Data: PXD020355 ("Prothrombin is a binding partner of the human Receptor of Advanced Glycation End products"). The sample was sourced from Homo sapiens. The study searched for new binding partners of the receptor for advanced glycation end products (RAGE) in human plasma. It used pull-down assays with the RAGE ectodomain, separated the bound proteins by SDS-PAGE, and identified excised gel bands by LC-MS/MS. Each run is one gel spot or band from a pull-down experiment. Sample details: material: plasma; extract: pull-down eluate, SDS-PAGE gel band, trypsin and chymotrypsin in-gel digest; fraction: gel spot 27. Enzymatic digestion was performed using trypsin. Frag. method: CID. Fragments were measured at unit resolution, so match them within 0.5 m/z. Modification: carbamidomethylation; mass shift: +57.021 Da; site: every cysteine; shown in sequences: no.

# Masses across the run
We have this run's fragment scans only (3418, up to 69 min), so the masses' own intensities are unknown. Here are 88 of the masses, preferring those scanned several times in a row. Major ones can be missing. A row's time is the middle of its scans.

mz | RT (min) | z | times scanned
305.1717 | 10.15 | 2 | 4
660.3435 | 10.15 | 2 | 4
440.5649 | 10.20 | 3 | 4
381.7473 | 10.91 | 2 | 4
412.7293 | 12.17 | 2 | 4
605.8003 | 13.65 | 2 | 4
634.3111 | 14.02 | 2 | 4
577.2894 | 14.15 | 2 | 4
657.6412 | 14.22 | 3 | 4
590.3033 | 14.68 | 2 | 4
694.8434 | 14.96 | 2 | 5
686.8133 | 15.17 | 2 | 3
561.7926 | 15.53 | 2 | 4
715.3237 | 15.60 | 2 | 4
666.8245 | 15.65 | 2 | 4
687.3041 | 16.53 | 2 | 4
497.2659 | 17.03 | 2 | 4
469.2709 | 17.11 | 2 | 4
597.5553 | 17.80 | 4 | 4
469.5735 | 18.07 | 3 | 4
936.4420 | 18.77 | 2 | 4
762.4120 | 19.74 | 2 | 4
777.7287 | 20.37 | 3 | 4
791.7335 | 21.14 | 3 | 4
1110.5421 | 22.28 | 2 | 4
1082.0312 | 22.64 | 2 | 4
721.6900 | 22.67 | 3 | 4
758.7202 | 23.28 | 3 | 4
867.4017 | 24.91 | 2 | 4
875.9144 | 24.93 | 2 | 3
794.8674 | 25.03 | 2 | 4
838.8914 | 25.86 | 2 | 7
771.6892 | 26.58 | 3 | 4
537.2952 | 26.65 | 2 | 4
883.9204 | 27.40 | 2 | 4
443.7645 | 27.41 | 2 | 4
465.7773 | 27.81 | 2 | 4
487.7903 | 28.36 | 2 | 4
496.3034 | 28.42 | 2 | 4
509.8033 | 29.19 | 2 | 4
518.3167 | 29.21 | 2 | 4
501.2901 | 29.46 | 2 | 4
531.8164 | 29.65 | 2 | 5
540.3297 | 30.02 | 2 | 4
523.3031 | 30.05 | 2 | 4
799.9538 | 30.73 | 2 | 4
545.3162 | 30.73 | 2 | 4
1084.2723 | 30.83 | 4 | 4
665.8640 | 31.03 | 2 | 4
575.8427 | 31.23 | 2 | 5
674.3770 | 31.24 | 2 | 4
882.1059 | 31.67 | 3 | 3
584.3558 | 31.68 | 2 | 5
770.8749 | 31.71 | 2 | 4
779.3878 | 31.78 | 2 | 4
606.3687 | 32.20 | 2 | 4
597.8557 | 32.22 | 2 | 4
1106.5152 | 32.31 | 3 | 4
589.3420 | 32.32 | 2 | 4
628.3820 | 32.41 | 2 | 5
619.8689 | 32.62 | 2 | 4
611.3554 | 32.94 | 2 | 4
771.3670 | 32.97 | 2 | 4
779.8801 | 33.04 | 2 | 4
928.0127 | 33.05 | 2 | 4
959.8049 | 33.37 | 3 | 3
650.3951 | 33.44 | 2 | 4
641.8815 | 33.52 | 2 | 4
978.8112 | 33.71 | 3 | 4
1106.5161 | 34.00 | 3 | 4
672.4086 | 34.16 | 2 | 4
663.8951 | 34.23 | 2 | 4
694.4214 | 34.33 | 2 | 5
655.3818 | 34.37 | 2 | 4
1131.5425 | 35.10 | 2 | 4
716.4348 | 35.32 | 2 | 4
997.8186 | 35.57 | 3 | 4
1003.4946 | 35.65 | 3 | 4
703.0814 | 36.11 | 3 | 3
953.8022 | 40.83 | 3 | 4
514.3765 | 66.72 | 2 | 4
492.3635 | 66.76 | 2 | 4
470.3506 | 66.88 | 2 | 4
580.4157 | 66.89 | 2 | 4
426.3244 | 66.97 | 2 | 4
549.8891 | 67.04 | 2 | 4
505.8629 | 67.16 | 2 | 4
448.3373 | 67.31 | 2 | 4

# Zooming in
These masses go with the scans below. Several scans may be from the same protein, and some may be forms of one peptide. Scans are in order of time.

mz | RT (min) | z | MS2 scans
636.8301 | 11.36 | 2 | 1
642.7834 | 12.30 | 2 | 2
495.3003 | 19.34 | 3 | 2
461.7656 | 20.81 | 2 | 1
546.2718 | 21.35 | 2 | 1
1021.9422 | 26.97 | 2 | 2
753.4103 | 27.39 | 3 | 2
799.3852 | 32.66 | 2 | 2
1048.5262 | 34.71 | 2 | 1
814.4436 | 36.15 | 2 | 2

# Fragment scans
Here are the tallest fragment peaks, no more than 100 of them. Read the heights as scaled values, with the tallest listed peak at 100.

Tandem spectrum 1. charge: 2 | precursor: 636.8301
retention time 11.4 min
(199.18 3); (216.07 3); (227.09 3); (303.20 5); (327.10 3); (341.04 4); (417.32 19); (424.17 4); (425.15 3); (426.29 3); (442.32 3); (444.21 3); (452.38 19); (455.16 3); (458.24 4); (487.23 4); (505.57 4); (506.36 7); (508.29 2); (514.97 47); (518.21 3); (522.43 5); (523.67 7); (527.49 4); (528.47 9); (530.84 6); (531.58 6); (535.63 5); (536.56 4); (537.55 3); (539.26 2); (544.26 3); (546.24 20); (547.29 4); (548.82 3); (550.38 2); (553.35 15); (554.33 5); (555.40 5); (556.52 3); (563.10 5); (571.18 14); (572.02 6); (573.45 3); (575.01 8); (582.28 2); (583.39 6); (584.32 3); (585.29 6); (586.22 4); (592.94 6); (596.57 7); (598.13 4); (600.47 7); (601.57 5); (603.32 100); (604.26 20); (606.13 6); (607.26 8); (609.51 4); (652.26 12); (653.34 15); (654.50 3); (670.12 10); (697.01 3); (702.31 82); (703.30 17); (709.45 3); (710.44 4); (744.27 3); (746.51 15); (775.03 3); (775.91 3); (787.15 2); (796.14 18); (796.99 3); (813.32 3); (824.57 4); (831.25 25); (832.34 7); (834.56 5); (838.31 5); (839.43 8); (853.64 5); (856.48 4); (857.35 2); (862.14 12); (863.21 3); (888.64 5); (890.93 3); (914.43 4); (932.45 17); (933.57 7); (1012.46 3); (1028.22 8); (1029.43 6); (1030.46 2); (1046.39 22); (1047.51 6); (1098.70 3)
Peptide: LLNTEVGENQR
Estimated probability: 0.99
Other candidates: none in contention
Source protein: Coagulation factor V (F5, P12259)
Fragment ions:
303.20	y2+ +QR
417.32	y3+ +N
546.24	y4+ +E
603.32	y5+ +G
702.31	y6+ +V
831.25	y7+ +E
932.45	y8+ +T
1046.39	y9+ +N
227.09	b2+ +LL
341.04	b3+ +N
442.32	b4+ +T
571.18	b5+ +E
670.12	b6+ +V
856.48	b8+ +GE
585.29	y5-H2O+
813.32	y7-H2O+
914.43	y8-H2O+
514.97	y9-H2O++
424.17	b4-H2O+
553.35	b5-H2O+
652.26	b6-H2O+
653.34	b6-NH3+
709.45	b7-H2O+
838.31	b8-H2O+
839.43	b8-NH3+
199.18	a2+
547.29	y4+ isotope
572.02	b5+ isotope
604.26	y5+ isotope
654.50	b6-NH3+ isotope
703.30	y6+ isotope
832.34	y7+ isotope
857.35	b8+ isotope
933.57	y8+ isotope
1047.51	y9+ isotope

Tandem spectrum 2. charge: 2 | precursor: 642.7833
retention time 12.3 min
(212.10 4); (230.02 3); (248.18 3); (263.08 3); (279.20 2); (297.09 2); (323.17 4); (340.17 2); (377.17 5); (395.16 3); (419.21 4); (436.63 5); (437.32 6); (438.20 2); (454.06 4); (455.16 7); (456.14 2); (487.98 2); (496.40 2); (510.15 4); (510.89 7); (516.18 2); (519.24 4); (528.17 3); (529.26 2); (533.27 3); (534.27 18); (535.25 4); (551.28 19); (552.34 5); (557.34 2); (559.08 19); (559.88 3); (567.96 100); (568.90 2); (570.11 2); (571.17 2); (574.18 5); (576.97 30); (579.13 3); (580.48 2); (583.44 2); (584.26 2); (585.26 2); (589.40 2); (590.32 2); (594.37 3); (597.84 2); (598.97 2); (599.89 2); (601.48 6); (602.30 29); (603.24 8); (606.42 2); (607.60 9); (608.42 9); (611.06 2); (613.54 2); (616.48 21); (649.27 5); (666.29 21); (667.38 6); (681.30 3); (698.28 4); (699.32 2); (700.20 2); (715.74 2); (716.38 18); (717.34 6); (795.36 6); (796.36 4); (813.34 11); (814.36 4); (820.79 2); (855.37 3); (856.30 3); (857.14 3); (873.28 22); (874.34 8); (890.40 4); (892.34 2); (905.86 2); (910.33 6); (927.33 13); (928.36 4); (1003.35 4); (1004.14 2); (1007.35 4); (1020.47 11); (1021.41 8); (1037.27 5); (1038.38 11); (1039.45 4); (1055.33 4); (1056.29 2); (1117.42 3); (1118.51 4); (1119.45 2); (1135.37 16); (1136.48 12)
Peptide: QTQNFDRFDN
Estimated probability: 0.99
Other candidates: none in contention
Source protein: Thrombospondin-4 (THBS4, P35443)
Fragment ions:
248.18	y2+ +DN
395.16	y3+ +F
551.28	y4+ +R
666.29	y5+ +D
813.34	y6+ +F
927.33	y7+ +N
890.40	b7+
576.97	b9++ +FD
377.17	y3-H2O+
533.27	y4-H2O+
534.27	y4-NH3+
649.27	y5-NH3+
795.36	y6-H2O+
910.33	y7-NH3+
1038.38	y8-NH3+
212.10	b2-H2O+
340.17	b3-H2O+
455.16	b4-NH3+
602.30	b5-NH3+
716.38	b6-H2O+
873.28	b7-NH3+
1020.47	b8-NH3+
1135.37	b9-NH3+
567.96	b9-H2O++
456.14	b4-NH3+ isotope
535.25	y4-NH3+ isotope
552.34	y4+ isotope
603.24	b5-NH3+ isotope
667.38	y5+ isotope
814.36	y6+ isotope
874.34	b7-NH3+ isotope
928.36	y7+ isotope
1021.41	b8-NH3+ isotope
1039.45	y8-NH3+ isotope
1136.48	b9-NH3+ isotope

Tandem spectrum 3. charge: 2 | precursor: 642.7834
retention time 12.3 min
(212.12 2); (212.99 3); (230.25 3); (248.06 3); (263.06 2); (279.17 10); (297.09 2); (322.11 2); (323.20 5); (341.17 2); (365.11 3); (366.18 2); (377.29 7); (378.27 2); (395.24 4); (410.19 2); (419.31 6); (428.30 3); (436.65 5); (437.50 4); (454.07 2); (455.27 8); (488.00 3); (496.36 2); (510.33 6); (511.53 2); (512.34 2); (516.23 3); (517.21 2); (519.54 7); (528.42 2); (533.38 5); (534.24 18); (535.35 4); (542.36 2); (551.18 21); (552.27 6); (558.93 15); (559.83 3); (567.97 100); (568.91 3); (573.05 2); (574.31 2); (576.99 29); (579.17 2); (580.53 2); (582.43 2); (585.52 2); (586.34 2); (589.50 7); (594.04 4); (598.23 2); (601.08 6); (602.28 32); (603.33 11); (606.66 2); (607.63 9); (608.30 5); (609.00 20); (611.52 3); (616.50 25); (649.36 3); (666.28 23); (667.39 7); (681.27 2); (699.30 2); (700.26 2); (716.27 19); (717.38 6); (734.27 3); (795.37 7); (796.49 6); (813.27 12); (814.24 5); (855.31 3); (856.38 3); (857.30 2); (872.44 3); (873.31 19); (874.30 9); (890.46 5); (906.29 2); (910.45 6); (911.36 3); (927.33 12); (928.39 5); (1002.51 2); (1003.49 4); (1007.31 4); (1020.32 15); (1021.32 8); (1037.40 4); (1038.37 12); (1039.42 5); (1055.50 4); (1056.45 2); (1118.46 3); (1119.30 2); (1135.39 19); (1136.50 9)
The same precursor as scan 2 and at about the same time. Recurring here: that scan's b7+, b9++, y2+, y3+, y4+, y5+, y6+ and y7+.
Peptide: QTQNFDRFDN
Estimated probability: 0.99
Other candidates: none in contention
Source protein: Thrombospondin-4 (THBS4, P35443)
Fragment ions:
248.06	y2+ +DN
395.24	y3+ +F
551.18	y4+ +R
666.28	y5+ +D
813.27	y6+ +F
927.33	y7+ +N
1055.50	y8+ +Q
734.27	b6+
890.46	b7+ +R
576.99	b9++ +FD
534.24	y4-NH3+
795.37	y6-H2O+
1038.37	y8-NH3+
212.12	b2-H2O+
212.99	b2-NH3+
341.17	b3-NH3+
454.07	b4-H2O+
602.28	b5-NH3+
716.27	b6-H2O+
872.44	b7-H2O+
873.31	b7-NH3+
1020.32	b8-NH3+
1135.39	b9-NH3+
567.97	b9-H2O++
455.27	b4-NH3+ or y7-H2O++
535.35	y4-NH3+ isotope
552.27	y4+ isotope
603.33	b5-NH3+ isotope
667.39	y5+ isotope
717.38	b6-H2O+ isotope
814.24	y6+ isotope
874.30	b7-NH3+ isotope
928.39	y7+ isotope
1021.32	b8-NH3+ isotope
1039.42	y8-NH3+ isotope
1056.45	y8+ isotope
1136.50	b9-NH3+ isotope

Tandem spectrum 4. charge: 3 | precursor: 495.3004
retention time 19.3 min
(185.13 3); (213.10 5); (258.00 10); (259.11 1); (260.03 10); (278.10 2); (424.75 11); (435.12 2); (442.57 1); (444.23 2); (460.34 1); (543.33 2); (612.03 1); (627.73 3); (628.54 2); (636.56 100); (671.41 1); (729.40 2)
Peptide: VLPKFEVQVTVPK
Estimated probability: 0.90
Other candidates: none in contention
Source protein: Alpha-2-macroglobulin (A2M, P01023)
Fragment ions:
543.33	y5+
671.41	y6+ +Q
636.56	y11++
424.75	y11+++
213.10	b2+ +VL
185.13	a2+

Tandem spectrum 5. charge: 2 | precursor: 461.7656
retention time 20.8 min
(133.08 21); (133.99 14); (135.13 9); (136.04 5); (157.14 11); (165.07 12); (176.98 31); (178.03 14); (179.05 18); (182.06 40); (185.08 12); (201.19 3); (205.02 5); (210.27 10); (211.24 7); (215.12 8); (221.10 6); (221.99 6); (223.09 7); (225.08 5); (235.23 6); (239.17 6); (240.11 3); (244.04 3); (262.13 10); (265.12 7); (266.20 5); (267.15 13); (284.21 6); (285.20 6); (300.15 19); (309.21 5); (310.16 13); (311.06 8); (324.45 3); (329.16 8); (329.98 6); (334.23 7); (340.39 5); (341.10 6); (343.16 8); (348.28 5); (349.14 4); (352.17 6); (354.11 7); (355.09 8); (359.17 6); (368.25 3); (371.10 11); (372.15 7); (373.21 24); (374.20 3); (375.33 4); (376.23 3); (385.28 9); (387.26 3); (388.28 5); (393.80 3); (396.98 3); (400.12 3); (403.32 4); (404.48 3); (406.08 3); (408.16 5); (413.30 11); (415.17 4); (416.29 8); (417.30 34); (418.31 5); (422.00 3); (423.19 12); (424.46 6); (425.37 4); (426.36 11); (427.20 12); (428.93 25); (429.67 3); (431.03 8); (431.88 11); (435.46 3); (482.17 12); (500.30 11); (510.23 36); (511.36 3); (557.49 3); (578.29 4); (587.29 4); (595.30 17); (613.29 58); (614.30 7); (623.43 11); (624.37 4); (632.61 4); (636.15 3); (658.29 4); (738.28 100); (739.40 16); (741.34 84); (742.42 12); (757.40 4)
Peptide: ALDLSLKY
Estimated probability: 0.99
Other candidates: none in contention
Source protein: Inter-alpha-trypsin inhibitor heavy chain H3 (ITIH3, Q06033)
Fragment ions:
182.06	y1+ +Y
310.16	y2+ +K
423.19	y3+ +L
510.23	y4+ +S
623.43	y5+ +L
738.28	y6+ +D
426.36	y7++ +L
185.08	b2+ +AL
300.15	b3+ +D
413.30	b4+ +L
500.30	b5+ +S
613.29	b6+ +L
741.34	b7+ +K
417.30	y7-H2O++
482.17	b5-H2O+
595.30	b6-H2O+
157.14	a2+
511.36	y4+ isotope
614.30	b6+ isotope
624.37	y5+ isotope
739.40	y6+ isotope
742.42	b7+ isotope

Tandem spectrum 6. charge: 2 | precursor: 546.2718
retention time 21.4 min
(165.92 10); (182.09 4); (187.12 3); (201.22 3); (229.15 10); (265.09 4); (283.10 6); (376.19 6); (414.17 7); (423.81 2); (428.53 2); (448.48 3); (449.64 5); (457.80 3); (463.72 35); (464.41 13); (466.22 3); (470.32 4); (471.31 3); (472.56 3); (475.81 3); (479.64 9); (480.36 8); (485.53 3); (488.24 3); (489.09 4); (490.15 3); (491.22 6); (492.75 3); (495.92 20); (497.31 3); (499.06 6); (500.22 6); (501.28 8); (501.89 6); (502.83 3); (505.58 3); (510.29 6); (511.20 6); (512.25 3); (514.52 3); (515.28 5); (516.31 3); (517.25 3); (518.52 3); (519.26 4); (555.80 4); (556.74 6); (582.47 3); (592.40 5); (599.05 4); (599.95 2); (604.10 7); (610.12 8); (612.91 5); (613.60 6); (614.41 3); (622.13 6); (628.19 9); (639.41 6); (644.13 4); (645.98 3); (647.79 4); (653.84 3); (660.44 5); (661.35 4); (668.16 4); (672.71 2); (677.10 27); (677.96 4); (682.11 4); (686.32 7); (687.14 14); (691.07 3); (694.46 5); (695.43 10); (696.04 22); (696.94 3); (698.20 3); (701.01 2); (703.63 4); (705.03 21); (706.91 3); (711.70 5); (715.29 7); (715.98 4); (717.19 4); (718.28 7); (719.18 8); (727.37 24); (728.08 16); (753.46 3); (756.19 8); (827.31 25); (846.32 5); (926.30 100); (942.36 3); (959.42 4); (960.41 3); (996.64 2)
Peptide: AADIEQQAVF
Estimated probability: 0.98
Other candidates: none in contention
Source protein: Coagulation factor V (F5, P12259)
Fragment ions:
165.92	y1+ +F
265.09	y2+ +V
500.22	b5+
628.19	b6+ +Q
756.19	b7+ +Q
827.31	b8+ +A
926.30	b9+ +V

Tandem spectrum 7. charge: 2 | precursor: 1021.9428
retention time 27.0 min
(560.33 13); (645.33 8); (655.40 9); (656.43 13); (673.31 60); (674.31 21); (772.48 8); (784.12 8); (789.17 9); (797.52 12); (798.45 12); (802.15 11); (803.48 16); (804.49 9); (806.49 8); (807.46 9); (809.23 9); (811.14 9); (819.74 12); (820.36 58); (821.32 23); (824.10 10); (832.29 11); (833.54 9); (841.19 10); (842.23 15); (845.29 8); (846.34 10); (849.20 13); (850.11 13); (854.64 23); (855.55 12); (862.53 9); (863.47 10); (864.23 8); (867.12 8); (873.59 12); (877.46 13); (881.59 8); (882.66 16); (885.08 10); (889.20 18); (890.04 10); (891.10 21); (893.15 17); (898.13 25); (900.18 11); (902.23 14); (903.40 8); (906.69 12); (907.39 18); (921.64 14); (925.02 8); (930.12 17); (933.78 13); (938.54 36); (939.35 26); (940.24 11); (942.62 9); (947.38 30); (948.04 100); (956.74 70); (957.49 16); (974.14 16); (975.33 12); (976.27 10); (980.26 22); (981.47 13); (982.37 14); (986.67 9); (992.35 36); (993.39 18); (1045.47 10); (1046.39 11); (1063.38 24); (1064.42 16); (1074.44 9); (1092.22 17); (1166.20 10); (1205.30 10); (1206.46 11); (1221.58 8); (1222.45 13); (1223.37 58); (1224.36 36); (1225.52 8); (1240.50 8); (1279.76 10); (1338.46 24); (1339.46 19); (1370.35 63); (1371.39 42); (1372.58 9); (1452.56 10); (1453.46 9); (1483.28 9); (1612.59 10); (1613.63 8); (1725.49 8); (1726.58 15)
Peptide: NSDKDIFGDACDNCLSVL
Estimated probability: 0.99
Other candidates: none in contention
Source protein: Thrombospondin-4 (THBS4, P35443)
Fragment ions:
980.26	y8+
1223.37	y11+ +GDA
1370.35	y12+ +F
1726.58	y15+ +KDI
560.33	b5+
673.31	b6+ +I
877.46	b8+ +FG
992.35	b9+ +D
1063.38	b10+ +A
1338.46	b12+ +CD
1452.56	b13+ +N
1612.59	b14+ +C
1725.49	b15+ +L
956.74	b17++ +SV
1045.47	b10-H2O+
1046.39	b10-NH3+
645.33	a6+
802.15	b7-H2O+ or y7-H2O+
820.36	y7+ or b7+
1206.46	b11-NH3+ or y11-NH3+
674.31	b6+ isotope
993.39	b9+ isotope
1064.42	b10+ isotope
1224.36	y11+ isotope
1339.46	b12+ isotope
1371.39	y12+ isotope
1453.46	b13+ isotope
1613.63	b14+ isotope

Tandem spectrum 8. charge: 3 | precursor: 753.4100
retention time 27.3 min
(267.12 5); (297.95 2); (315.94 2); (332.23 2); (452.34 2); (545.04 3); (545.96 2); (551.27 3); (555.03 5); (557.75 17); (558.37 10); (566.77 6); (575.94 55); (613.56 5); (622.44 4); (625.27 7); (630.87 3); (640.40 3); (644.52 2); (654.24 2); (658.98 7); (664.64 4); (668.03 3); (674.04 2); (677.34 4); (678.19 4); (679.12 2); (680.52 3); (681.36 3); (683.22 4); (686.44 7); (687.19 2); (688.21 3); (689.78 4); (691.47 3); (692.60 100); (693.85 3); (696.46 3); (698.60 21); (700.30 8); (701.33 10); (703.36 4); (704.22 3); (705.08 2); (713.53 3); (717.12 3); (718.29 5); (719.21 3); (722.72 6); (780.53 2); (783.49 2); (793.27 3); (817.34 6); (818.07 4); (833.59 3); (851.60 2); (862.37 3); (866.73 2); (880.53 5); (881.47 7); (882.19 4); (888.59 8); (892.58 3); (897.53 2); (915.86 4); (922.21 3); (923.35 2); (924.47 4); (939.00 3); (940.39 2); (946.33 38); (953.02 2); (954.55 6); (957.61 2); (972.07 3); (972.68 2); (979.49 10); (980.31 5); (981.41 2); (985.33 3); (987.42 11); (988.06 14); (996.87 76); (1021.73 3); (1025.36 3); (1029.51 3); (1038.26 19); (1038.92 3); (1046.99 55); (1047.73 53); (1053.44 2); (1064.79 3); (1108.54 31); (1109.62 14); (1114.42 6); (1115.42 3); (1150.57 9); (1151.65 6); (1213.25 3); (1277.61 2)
Peptide: DTVIKPLLVEPEGLEKETTF
Estimated probability: 0.99
Other candidates: none in contention
Source protein: Alpha-2-macroglobulin (A2M, P01023)
Fragment ions:
267.12	y2+ +TF
625.27	y5+ +KET
924.47	y8+ +GLE
1053.44	y9+ +E
1150.57	y10+ +P
575.94	y10++
654.24	b6+
880.53	b8+ +LL
979.49	b9+ +V
1108.54	b10+ +E
946.33	b17++
996.87	b18++ +T
1046.99	b19++ +T
698.60	b19+++
987.42	b18-H2O++
1038.26	b19-H2O++
980.31	b9+ isotope
1109.62	b10+ isotope
1151.65	y10+ isotope

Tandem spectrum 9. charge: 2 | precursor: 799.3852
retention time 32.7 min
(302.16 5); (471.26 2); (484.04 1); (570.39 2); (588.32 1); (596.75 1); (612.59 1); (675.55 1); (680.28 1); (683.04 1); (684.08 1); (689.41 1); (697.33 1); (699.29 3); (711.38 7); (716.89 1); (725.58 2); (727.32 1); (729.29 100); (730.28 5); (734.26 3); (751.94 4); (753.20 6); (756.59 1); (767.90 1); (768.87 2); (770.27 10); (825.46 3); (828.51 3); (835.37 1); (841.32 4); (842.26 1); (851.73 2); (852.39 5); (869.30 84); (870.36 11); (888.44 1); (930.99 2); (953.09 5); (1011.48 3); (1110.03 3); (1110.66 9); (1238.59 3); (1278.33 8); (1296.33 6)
Peptide: no reliable match

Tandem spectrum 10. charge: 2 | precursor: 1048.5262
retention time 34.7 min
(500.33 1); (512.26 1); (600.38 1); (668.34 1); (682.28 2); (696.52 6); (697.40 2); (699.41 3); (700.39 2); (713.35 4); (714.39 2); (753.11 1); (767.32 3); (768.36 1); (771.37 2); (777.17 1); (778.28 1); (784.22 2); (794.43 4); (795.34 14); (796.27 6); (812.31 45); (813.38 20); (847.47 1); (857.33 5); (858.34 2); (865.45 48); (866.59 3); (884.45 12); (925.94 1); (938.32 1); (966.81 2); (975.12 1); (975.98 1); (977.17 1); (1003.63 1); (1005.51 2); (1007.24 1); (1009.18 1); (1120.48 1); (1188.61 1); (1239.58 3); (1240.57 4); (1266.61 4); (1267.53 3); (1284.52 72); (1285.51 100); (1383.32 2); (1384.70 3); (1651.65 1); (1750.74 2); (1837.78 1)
Peptide: IVNGEEAVPGSWPWQVSLQ
Estimated probability: 0.60
Other candidates: none in contention
Source protein: Chymotrypsinogen A (P00766, Bos taurus), a common contaminant, if the peptide is right
Fragment ions:
857.33	y7+
1284.52	y11+
713.35	b7+
812.31	b8+ +V
1239.58	b12+
1266.61	y11-H2O+
794.43	b8-H2O+
795.34	b8-NH3+
784.22	a8+
714.39	b7+ isotope
796.27	b8-NH3+ isotope
813.38	b8+ isotope
858.34	y7+ isotope

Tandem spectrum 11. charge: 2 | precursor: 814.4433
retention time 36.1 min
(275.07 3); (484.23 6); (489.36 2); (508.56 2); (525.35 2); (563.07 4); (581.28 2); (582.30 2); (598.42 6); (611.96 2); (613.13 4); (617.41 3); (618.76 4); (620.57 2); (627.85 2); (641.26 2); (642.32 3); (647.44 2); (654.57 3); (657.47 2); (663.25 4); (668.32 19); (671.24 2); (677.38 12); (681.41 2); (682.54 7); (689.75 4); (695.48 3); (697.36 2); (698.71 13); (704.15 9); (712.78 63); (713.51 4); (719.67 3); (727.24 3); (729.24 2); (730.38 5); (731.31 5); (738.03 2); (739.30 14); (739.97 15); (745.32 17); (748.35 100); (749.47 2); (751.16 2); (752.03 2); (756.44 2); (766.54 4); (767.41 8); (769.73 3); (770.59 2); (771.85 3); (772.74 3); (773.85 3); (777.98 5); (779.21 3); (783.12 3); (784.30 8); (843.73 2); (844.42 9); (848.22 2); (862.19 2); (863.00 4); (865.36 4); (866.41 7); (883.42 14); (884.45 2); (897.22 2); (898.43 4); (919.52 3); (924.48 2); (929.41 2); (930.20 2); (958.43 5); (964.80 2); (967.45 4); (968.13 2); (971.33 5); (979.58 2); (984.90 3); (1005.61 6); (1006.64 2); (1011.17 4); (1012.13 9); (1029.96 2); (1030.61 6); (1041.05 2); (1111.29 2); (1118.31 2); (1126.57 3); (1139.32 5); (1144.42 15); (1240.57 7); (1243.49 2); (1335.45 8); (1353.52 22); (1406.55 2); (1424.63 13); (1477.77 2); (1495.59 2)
Peptide: VTALVNWVQQTLAAN
Estimated probability: 0.99
Other candidates: none in contention
Source protein: Chymotrypsinogen A (P00766, Bos taurus), a common contaminant
Fragment ions:
275.07	y3+ +AAN
617.41	y6+ +QTL
745.32	y7+ +Q
844.42	y8+ +V
1144.42	y10+ +NW
1243.49	y11+ +V
484.23	b5+
598.42	b6+ +N
784.30	b7+ +W
883.42	b8+ +V
1240.57	b11+ +QQT
1353.52	b12+ +L
1424.63	b13+ +A
727.24	y7-H2O+
1126.57	y10-H2O+
767.41	b7-NH3+
865.36	b8-H2O+
866.41	b8-NH3+
884.45	b8+ isotope

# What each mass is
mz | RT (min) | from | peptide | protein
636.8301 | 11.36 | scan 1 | LLNTEVGENQR | F5
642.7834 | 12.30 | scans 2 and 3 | QTQNFDRFDN | THBS4
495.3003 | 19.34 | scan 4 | VLPKFEVQVTVPK | A2M
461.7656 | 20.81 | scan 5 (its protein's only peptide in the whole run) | ALDLSLKY | ITIH3 (rests on one peptide)
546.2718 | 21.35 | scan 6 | AADIEQQAVF | F5
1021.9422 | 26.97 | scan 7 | NSDKDIFGDACDNCLSVL | THBS4
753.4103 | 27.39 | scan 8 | DTVIKPLLVEPEGLEKETTF | A2M
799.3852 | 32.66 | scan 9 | not assigned | -
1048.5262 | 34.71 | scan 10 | IVNGEEAVPGSWPWQVSLQ (uncertain) | Chymotrypsinogen A (P00766) of Bos taurus, a contaminant, if the peptide is right
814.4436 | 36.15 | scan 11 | VTALVNWVQQTLAAN | Chymotrypsinogen A (P00766) of Bos taurus, a contaminant

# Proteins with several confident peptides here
- Scans 1 and 6: 2 peptides of Coagulation factor V (F5, P12259). These scans cover residues 539-548 and 1883-1893 of its 2224 residues.
- Scans 2, 3 and 7: 2 peptides of Thrombospondin-4 (THBS4, P35443). These scans cover residues 533-550 and 952-961 of its 961 residues.
- Scans 4 and 8: 2 peptides of Alpha-2-macroglobulin (A2M, P01023). These scans cover residues 225-237 and 897-916 of its 1474 residues.